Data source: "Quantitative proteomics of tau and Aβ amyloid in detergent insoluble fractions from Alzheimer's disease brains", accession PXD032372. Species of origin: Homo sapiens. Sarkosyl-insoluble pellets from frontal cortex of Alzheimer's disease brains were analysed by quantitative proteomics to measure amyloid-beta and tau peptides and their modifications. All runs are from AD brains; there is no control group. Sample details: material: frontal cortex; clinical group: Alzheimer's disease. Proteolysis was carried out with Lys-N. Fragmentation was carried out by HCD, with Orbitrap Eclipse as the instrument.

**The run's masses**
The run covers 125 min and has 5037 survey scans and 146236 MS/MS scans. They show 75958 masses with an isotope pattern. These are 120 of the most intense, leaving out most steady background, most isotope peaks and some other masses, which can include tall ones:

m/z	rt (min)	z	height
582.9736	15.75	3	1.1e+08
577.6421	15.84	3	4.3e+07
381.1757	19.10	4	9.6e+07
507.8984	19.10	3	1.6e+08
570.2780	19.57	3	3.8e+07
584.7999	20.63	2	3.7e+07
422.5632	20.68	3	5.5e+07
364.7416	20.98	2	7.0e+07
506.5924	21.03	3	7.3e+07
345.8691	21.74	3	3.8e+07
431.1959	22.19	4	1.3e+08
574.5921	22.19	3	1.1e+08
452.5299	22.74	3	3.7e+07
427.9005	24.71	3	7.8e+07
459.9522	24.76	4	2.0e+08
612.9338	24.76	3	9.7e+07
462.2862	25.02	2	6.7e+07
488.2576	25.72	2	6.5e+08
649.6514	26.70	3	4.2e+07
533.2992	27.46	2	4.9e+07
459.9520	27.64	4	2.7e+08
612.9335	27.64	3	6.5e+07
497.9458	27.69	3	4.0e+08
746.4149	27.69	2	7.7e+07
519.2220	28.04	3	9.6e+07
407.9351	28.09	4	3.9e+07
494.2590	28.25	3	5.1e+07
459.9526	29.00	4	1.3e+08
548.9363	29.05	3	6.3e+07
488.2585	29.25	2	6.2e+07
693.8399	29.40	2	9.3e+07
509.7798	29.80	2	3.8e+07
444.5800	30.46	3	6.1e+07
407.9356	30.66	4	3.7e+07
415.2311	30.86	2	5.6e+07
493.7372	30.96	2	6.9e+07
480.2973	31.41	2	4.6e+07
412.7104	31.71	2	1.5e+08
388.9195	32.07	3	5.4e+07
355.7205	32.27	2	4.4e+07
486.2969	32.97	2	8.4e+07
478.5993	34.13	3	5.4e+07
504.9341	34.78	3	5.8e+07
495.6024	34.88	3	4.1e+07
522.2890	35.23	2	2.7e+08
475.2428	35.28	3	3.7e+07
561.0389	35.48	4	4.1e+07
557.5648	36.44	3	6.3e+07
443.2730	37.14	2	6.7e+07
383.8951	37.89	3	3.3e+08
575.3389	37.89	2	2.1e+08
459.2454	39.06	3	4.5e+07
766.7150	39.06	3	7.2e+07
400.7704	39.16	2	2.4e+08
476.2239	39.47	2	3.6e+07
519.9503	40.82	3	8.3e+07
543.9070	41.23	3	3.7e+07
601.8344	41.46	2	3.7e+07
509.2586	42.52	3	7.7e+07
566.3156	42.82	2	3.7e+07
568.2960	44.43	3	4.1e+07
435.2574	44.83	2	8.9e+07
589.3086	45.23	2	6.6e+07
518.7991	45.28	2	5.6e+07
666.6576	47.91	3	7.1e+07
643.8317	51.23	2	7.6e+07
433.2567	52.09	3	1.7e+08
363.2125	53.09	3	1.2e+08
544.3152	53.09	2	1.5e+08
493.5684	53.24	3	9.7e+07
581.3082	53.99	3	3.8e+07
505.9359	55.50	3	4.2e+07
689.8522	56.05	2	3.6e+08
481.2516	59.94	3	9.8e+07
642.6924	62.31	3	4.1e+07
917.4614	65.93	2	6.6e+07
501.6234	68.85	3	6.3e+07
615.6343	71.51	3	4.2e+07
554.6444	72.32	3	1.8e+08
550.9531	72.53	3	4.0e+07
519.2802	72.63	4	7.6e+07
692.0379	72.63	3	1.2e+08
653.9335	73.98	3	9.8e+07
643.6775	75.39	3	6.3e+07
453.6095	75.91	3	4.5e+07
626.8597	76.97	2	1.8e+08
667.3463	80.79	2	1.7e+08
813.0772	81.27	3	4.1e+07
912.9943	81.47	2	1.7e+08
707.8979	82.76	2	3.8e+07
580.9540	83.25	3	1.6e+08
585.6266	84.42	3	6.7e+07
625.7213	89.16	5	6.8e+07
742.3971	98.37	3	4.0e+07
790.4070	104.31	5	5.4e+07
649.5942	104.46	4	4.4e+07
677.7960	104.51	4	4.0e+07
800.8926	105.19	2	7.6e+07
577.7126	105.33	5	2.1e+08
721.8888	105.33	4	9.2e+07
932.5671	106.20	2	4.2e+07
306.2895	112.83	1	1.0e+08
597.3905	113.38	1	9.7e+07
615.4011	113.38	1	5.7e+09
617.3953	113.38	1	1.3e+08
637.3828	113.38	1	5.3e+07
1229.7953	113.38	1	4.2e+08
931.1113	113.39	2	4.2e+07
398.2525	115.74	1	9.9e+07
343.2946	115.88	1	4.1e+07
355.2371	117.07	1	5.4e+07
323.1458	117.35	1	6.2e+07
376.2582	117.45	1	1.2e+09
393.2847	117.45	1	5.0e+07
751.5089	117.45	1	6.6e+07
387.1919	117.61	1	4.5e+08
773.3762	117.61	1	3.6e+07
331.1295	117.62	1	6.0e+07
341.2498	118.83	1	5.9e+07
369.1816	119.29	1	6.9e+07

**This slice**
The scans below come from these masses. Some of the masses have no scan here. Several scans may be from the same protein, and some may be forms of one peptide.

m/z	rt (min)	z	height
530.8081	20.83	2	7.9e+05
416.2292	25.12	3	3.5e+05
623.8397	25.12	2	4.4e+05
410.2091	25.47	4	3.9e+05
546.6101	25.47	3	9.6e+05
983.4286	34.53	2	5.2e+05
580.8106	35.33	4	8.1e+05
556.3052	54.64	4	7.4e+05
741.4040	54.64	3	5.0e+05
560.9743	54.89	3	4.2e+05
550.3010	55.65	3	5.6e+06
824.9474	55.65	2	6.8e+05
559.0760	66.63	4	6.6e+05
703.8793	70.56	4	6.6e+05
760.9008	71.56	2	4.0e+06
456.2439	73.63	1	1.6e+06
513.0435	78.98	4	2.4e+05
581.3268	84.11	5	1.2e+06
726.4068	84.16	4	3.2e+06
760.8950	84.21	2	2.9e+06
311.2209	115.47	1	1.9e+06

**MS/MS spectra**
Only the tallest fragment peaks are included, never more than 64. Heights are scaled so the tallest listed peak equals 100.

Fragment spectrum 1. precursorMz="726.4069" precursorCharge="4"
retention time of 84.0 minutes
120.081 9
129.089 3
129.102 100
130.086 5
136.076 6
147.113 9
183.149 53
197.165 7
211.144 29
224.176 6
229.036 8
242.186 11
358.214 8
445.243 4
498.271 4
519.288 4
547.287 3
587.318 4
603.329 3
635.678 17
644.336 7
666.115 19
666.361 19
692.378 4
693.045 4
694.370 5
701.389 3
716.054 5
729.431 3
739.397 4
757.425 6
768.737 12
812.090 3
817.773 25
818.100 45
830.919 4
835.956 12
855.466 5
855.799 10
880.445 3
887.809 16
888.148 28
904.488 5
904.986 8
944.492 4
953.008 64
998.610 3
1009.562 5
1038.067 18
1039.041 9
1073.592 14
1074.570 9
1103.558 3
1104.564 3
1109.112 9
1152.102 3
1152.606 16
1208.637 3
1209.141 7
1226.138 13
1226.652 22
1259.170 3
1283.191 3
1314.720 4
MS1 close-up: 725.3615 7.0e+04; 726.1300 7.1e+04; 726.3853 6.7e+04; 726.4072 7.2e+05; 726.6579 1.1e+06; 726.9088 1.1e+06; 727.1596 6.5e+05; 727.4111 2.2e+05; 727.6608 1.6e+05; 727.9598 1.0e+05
Ions assigned: 147.113: y1, 1314.720: y12, 835.956: y15^2+, 904.488: y16^2+, 603.329: y16^3+, 953.008: y17^2+, 635.678: y17^3+, 1009.562: y18^2+, 1038.067: y19^2+, 692.378: y19^3+, 1073.592: y20^2+, 716.054: y20^3+, 1109.112: y21^2+, 1152.606: y22^2+, 768.737: y22^3+, 1226.138: y23^2+, 817.773: y23^3+, 855.466: y24^3+, 887.809: y25^3+, 666.115: y25^4+, 242.186: b2, 998.610: b10, 1208.637: b22^2+, 129.102: y1-H2O, 130.086: y1-NH3, 1226.652: y11-NH3, 944.492: y17-NH3^2+, 224.176: b2-H2O, 183.149: int. IP-CO, 211.144: int. IP, 358.214: int. PIF, 445.243: int. PIFS, 587.318: int. PIFSAA, 120.081: imm. F, 666.361: y25^4+ isotope, 818.100: y23^3+ isotope, 855.799: y24^3+ isotope, 888.148: y25^3+ isotope, 904.986: y16^2+ isotope, 1209.141: b22^2+ isotope
Best hit: KIPIFSAAGLPHNEIAAQIC(+57.02)RQAGLVK
How sure: 99%
Protein: V-type proton ATPase subunit B, brain isoform (ATP6V1B2, P21281) (or a close relative)

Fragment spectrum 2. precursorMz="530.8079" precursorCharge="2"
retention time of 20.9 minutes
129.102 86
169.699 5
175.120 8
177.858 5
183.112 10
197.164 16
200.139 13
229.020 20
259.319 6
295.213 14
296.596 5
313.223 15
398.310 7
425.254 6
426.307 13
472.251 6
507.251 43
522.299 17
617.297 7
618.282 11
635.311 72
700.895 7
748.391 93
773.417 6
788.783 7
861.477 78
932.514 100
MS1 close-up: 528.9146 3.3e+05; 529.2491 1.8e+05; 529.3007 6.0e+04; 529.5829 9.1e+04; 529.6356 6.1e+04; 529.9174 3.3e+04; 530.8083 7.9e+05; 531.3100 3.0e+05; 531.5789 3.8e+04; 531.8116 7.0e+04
Ions assigned: 175.120: y1, 507.251: y5, 635.311: y6, 748.391: y7, 861.477: y8, 932.514: y9, 200.139: b2, 313.223: b3, 426.307: b4, 617.297: y6-H2O, 618.282: y6-NH3, 183.112: b2-NH3, 295.213: b3-H2O, 398.310: a4, 522.299: prec-NH3^2+
Best hit: KALLQSSASR
How sure: 99%
Protein: Proliferation-associated protein 2G4 (PA2G4, Q9UQ80)

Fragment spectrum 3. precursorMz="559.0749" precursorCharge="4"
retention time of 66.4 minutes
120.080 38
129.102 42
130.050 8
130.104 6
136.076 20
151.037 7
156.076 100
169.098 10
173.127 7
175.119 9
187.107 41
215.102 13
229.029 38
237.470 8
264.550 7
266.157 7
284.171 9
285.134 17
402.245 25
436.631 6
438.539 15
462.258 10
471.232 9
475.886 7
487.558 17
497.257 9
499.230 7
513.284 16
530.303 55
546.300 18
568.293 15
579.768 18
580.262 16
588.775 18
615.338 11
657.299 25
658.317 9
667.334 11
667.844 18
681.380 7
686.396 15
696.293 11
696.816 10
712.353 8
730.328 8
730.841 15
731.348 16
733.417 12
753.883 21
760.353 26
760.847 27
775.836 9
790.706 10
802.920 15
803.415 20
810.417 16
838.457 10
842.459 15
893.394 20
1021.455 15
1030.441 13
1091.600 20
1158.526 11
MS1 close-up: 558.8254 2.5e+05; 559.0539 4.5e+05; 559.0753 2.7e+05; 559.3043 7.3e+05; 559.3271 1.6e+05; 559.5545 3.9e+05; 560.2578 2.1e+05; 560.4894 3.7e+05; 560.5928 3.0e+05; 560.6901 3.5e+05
Ions assigned: no assignments
Best hit: no confident match

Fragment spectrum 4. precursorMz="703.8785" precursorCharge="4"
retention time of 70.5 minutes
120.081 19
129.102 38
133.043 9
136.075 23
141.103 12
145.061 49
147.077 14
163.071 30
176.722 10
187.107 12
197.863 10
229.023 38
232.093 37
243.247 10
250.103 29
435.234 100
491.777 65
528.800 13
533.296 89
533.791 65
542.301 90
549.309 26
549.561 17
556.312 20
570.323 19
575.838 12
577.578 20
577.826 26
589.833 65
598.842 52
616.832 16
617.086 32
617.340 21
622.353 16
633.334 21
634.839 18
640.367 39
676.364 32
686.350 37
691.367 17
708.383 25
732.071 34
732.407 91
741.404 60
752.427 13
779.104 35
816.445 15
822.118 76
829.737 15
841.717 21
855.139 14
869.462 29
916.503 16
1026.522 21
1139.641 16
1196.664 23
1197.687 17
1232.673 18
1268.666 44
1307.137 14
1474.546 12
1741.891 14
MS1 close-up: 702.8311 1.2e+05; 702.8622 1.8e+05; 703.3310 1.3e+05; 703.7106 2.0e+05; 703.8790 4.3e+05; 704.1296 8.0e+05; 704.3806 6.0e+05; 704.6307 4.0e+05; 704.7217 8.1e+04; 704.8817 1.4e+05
Ions assigned: 163.071: y2, 250.103: y3, 633.334: b5, 732.407: b6, 869.462: b7, 435.234: b7^2+, 491.777: b8^2+, 542.301: b9^2+, 1196.664: b10, 598.842: b10^2+, 708.383: b19^3+, 741.404: b20^3+, 779.104: b21^3+, 1232.673: b22^2+, 822.118: b22^3+, 855.139: b23^3+, 145.061: y2-H2O, 232.093: y3-H2O, 533.296: b9-H2O^2+, 533.791: b9-NH3^2+, 589.833: b10-H2O^2+, 187.107: int. VS, 136.075: imm. Y
Best hit: RYAEIVHLTLPDGTKRSGQVLEVSGS
How sure: 90%
Protein: V-type proton ATPase subunit B, brain isoform (ATP6V1B2, P21281)

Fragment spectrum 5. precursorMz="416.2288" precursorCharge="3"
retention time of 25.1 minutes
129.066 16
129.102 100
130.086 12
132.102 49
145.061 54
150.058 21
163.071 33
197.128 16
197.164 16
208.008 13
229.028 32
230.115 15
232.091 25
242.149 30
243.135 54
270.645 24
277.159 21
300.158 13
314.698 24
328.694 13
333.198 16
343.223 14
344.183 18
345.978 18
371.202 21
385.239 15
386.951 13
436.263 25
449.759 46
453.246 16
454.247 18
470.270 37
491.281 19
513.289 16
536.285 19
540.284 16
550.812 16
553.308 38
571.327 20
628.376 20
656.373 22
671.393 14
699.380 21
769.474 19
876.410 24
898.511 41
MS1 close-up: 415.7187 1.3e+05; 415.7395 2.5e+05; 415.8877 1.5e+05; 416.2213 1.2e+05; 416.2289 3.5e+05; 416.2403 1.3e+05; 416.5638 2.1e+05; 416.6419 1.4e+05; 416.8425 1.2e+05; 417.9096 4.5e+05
Ions assigned: 163.071: y2, 656.373: b6, 328.694: b6^2+, 769.474: b7, 385.239: b7^2+, 898.511: b8, 449.759: b8^2+, 571.327: b11^2+, 145.061: y2-H2O, 232.091: y3-H2O, 540.284: b5-NH3, 270.645: b5-NH3^2+
Best hit: KRSGQVLEVSGS
How sure: 90%
Protein: V-type proton ATPase subunit B, brain isoform (ATP6V1B2, P21281)

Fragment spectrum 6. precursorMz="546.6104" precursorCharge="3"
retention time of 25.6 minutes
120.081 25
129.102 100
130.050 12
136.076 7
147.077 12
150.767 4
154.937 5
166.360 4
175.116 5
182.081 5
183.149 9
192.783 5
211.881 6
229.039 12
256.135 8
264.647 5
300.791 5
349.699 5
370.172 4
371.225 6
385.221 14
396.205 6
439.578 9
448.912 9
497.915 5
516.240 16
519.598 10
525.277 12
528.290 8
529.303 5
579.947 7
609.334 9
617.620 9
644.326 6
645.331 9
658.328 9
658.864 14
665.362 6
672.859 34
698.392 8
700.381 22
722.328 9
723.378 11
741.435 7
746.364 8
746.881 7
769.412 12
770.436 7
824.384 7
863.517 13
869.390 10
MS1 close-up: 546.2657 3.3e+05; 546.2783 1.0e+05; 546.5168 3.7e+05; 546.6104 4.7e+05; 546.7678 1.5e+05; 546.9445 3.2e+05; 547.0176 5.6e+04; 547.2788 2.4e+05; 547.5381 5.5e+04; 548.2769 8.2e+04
Ions assigned: 147.077: y1, 722.328: y6, 869.390: y7, 528.290: b5, 264.647: b5^2+, 698.392: b7, 349.699: b7^2+, 385.221: b8^2+, 672.859: b13^2+, 746.364: b14^2+, 130.050: y1-NH3, 658.328: y6-CH4SO, 256.135: b5-NH3^2+, 525.277: prec-CH4SO^3+, 120.081: imm. F
Best hit: KARGDLGAFSRGQM(+15.99)Q
How sure: 90%
Protein: Peptidyl-prolyl cis-trans isomerase NIMA-interacting 1 (PIN1, Q13526)

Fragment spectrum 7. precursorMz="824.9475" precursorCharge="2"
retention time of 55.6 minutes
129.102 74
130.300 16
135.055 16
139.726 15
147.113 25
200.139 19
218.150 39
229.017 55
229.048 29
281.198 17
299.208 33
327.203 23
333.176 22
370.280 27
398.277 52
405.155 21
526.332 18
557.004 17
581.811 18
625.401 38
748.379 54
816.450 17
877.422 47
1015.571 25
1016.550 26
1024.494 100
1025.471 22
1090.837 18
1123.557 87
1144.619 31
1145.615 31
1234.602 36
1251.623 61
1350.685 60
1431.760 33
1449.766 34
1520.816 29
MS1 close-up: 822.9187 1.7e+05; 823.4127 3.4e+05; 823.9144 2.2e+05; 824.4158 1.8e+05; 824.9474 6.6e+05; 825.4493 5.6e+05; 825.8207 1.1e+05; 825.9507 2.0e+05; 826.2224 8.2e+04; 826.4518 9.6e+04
Ions assigned: 147.113: y1, 218.150: y2, 333.176: y3, 748.379: y8, 877.422: y9, 1024.494: y10, 1123.557: y11, 1251.623: y12, 1350.685: y13, 1449.766: y14, 1520.816: y15, 200.139: b2, 299.208: b3, 398.277: b4, 526.332: b5, 625.401: b6, 1431.760: b14, 129.102: y1-H2O, 1234.602: y12-NH3, 281.198: b3-H2O, 370.280: a4, 816.450: prec-NH3^2+, 327.203: int. VVQ
Best hit: KAVVQVFEGTSGIDAK
How sure: 99%
Protein: V-type proton ATPase subunit B, brain isoform (ATP6V1B2, P21281)

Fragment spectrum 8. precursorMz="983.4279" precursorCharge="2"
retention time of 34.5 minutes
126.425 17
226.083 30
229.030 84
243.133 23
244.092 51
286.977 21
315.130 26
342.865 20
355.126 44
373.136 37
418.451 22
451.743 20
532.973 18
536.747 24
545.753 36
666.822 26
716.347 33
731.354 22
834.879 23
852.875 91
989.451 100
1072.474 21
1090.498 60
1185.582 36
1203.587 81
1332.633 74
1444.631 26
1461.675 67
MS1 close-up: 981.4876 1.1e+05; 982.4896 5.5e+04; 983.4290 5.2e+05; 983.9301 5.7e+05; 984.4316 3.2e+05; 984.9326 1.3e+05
Ions assigned: 716.347: b7, 989.451: b10, 1090.498: b11, 545.753: b11^2+, 1203.587: b12, 1332.633: b13, 666.822: b13^2+, 1461.675: b14, 852.875: b16^2+, 244.092: y3-H2O, 373.136: y4-H2O, 1072.474: b11-H2O, 536.747: b11-H2O^2+, 1185.582: b12-H2O, 1444.631: b14-NH3, 243.133: int. LE, 315.130: int. AEN
Best hit: KTAENATSGETLEENEAGD
How sure: 90%
Protein: Proliferation-associated protein 2G4 (PA2G4, Q9UQ80)

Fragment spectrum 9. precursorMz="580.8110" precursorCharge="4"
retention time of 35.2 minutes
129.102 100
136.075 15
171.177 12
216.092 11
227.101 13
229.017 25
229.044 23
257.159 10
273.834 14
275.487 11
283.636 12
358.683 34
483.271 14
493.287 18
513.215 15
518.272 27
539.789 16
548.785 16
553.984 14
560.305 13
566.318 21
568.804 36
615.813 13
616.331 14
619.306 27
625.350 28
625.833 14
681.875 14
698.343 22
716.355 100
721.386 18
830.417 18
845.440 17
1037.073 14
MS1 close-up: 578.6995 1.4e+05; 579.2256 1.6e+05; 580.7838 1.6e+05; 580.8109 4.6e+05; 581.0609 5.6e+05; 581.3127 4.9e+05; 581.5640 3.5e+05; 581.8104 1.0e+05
Ions assigned: 619.306: y5, 716.355: y6, 358.683: y6^2+, 830.417: y7, 548.785: y19^4+, 257.159: b2, 493.287: b4, 721.386: b6, 568.804: b10^2+, 625.350: b11^2+, 129.102: y1-H2O, 698.343: y6-H2O
Best hit: KQHVIDGEKTIIQNPTDQQK
How sure: 90%
Protein: Proliferation-associated protein 2G4 (PA2G4, Q9UQ80)

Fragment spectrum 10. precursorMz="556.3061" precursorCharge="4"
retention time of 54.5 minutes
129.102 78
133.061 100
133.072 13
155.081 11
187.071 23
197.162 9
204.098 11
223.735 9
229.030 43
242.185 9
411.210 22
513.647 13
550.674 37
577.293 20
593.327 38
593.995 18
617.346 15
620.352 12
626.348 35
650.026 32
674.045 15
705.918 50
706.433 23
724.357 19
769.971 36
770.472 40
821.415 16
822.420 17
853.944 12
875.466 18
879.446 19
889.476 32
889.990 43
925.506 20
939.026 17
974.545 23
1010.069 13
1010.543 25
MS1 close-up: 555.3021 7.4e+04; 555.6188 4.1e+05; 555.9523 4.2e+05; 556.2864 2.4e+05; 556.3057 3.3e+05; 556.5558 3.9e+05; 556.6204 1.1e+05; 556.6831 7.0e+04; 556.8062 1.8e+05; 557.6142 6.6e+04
Ions assigned: 133.061: y1, 204.098: y2, 242.185: b2, 889.476: b16^2+, 593.327: b16^3+, 939.026: b17^2+, 626.348: b17^3+, 974.545: b18^2+, 650.026: b18^3+, 1010.069: b19^2+, 187.071: y2-NH3
Best hit: KLTPQGQRDLDRIAGQVAAAN
How sure: 90%
Protein: Small ribosomal subunit protein eS19 (RPS19, P39019)

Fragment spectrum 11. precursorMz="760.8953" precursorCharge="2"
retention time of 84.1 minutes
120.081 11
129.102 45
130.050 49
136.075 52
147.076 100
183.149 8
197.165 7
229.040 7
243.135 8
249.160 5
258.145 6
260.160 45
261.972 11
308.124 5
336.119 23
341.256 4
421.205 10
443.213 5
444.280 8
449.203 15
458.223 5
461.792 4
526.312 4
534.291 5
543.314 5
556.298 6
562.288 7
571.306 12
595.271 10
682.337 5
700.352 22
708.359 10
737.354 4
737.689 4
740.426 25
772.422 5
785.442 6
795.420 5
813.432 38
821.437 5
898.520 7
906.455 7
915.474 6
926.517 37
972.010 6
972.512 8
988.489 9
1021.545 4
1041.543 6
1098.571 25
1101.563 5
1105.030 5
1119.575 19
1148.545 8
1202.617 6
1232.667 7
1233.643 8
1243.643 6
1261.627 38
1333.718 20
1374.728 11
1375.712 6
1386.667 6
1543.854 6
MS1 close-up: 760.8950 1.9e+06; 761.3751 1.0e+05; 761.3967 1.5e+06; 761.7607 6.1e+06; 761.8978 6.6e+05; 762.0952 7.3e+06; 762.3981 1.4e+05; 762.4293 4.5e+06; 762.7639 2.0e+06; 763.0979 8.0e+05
Ions assigned: 147.076: y1, 260.160: y2, 595.271: y5, 708.359: y6, 821.437: y7, 258.145: b2, 458.223: b4, 571.306: b5, 700.352: b6, 813.432: b7, 926.517: b8, 1041.543: b9, 1098.571: b10, 1261.627: b11, 1374.728: b12, 130.050: y1-NH3, 243.135: y2-NH3, 682.337: b6-H2O, 795.420: b7-H2O, 543.314: a5, 785.442: a7, 898.520: a8, 336.119: int. N(+0.98)GY, 443.213: int. EEAL, 449.203: int. IN(+0.98)GY, 136.075: imm. Y
Best hit: KEEALELIN(+0.98)GYIQ
How sure: 99%
Protein: Peptidyl-prolyl cis-trans isomerase NIMA-interacting 1 (PIN1, Q13526)

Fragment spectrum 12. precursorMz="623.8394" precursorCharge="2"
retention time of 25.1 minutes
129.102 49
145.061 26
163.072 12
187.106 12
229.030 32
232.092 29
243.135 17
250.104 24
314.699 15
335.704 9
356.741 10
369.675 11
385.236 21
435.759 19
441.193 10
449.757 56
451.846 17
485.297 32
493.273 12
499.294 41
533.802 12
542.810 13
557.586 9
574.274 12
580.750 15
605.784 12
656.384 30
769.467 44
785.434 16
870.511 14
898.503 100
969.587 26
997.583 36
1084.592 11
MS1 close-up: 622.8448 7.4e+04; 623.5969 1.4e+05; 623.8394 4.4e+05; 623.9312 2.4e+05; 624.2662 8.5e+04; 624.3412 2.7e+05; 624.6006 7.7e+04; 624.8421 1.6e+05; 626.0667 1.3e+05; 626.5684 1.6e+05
The same neutral mass as scan 5, in a different charge state and at about the same time. Recurring here: that scan's b6, b7, b7^2+, b8, b8^2+ and y2.
Ions assigned: 163.072: y2, 250.104: y3, 656.384: b6, 769.467: b7, 385.236: b7^2+, 898.503: b8, 449.757: b8^2+, 997.583: b9, 499.294: b9^2+, 542.810: b10^2+, 145.061: y2-H2O, 232.092: y3-H2O, 533.802: b10-H2O^2+, 870.511: a8, 969.587: a9, 187.106: int. VS, 243.135: int. LE
Best hit: KRSGQVLEVSGS
How sure: 90%
Protein: V-type proton ATPase subunit B, brain isoform (ATP6V1B2, P21281)

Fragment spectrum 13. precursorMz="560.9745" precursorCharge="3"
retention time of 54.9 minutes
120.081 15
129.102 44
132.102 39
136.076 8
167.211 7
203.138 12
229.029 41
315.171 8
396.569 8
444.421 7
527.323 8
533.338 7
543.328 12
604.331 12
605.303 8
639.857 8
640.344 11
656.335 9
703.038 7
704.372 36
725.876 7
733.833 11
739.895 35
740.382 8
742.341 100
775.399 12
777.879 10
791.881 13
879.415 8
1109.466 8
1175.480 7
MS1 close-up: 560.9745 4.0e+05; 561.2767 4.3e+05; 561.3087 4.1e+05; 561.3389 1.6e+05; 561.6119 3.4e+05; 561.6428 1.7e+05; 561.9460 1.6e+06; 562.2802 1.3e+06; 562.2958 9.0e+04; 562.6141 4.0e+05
Ions assigned: 132.102: y1, 203.138: y2, 315.171: b3, 527.323: b5, 604.331: b11^2+, 639.857: b12^2+, 704.372: b13^2+, 739.895: b14^2+, 775.399: b15^2+
Best hit: KADVIKAAHLC(+57.02)AEAAL
How sure: 90%
Protein: Proliferation-associated protein 2G4 (PA2G4, Q9UQ80)

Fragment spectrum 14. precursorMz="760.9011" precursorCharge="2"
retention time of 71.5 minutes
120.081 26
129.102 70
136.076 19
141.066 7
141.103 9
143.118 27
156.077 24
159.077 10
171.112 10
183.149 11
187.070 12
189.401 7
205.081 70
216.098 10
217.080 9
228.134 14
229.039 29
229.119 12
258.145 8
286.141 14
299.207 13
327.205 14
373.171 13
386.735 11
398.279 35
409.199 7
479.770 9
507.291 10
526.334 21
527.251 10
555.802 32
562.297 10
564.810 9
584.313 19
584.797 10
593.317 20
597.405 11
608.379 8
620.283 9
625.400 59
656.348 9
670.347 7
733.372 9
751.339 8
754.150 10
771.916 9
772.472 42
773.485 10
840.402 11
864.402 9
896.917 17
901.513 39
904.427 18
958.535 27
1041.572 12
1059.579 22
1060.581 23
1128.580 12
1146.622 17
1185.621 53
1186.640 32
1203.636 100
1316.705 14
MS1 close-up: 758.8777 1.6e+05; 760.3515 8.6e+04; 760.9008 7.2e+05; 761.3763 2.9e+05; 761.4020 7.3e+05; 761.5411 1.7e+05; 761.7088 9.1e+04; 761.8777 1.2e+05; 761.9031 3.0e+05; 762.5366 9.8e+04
Relative to scan 7, this peptide measures about 128.09 Da lighter. Shared peaks include scan 7's b3, b4, b5 and b6. Shifted by that mass: that scan's y3 to 205.081 (y2 here), y8 to 620.283 (y7 here).
Ions assigned: 205.081: y2, 620.283: y7, 299.207: b3, 398.279: b4, 526.334: b5, 625.400: b6, 772.472: b7, 386.735: b7^2+, 901.513: b8, 958.535: b9, 479.770: b9^2+, 1059.579: b10, 1146.622: b11, 1203.636: b12, 1316.705: b13, 187.070: y2-H2O, 608.379: b6-NH3, 1041.572: b10-H2O, 564.810: b11-H2O^2+, 1185.621: b12-H2O, 593.317: b12-H2O^2+, 597.405: a6, 141.066: int. GT-H2O, 143.118: int. AV-CO, 159.077: int. GT, 171.112: int. AV, 228.134: int. VQ, 229.119: int. ID, 258.145: int. SGI, 286.141: int. GID, 327.205: int. VVQ, 373.171: int. SGID, 120.081: imm. F, 1060.581: b10 isotope
Best hit: KAVVQVFEGTSGIDA
How sure: 99%
Protein: V-type proton ATPase subunit B, brain isoform (ATP6V1B2, P21281)

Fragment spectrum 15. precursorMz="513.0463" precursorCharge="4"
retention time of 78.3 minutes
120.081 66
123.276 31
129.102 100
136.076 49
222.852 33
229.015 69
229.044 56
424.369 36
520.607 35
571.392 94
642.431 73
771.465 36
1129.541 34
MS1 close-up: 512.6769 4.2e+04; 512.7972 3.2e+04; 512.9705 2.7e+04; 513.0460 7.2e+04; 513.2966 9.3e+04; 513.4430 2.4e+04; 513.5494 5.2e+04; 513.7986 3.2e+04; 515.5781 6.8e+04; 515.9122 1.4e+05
Ions assigned: 571.392: y5, 642.431: y6, 771.465: y7
Best hit: KADVIKAAHLC(+57.02)AEAALRLV
How sure: 60%
Alternative assignments: other (40%)
Protein: Proliferation-associated protein 2G4 (PA2G4, Q9UQ80), if the peptide is right

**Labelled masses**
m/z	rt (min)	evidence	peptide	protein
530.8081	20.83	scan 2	KALLQSSASR	PA2G4
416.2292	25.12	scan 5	KRSGQVLEVSGS	ATP6V1B2
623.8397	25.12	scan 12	KRSGQVLEVSGS	ATP6V1B2
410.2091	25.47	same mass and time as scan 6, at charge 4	KARGDLGAFSRGQM(+15.99)Q	PIN1
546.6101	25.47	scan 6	KARGDLGAFSRGQM(+15.99)Q	PIN1
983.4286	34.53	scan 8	KTAENATSGETLEENEAGD	PA2G4
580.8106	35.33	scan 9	KQHVIDGEKTIIQNPTDQQK	PA2G4
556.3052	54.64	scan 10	KLTPQGQRDLDRIAGQVAAAN	RPS19
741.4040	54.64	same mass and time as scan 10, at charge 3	KLTPQGQRDLDRIAGQVAAAN	RPS19
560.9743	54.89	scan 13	KADVIKAAHLC(+57.02)AEAAL	PA2G4
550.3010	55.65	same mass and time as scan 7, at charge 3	KAVVQVFEGTSGIDAK	ATP6V1B2
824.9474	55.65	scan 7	KAVVQVFEGTSGIDAK	ATP6V1B2
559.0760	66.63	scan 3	no label	-
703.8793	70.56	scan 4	RYAEIVHLTLPDGTKRSGQVLEVSGS	ATP6V1B2
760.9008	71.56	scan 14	KAVVQVFEGTSGIDA	ATP6V1B2
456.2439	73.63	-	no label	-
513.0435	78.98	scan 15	KADVIKAAHLC(+57.02)AEAALRLV (uncertain)	PA2G4, if the peptide is right
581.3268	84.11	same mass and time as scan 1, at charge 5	KIPIFSAAGLPHNEIAAQIC(+57.02)RQAGLVK	ATP6V1B2 (or a close relative)
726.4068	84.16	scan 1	KIPIFSAAGLPHNEIAAQIC(+57.02)RQAGLVK	ATP6V1B2 (or a close relative)
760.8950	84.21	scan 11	KEEALELIN(+0.98)GYIQ	PIN1
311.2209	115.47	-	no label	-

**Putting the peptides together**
- Scans 1, 4, 5, 7, 12 and 14: 5 peptides of V-type proton ATPase subunit B, brain isoform (ATP6V1B2, P21281). These scans cover residues 67-108 and 188-214 of its 511 residues. 1 of the peptides could also come from a close relative.
- Scans 2, 8, 9 and 13: 4 peptides of Proliferation-associated protein 2G4 (PA2G4, Q9UQ80). These scans cover residues 139-154, 191-210, 355-364 and 376-394 of its 394 residues. Scan 15 may belong here too.
- Scans 6 and 11: 2 peptides of Peptidyl-prolyl cis-trans isomerase NIMA-interacting 1 (PIN1, Q13526). These scans cover residues 82-94 and 117-131 of its 163 residues.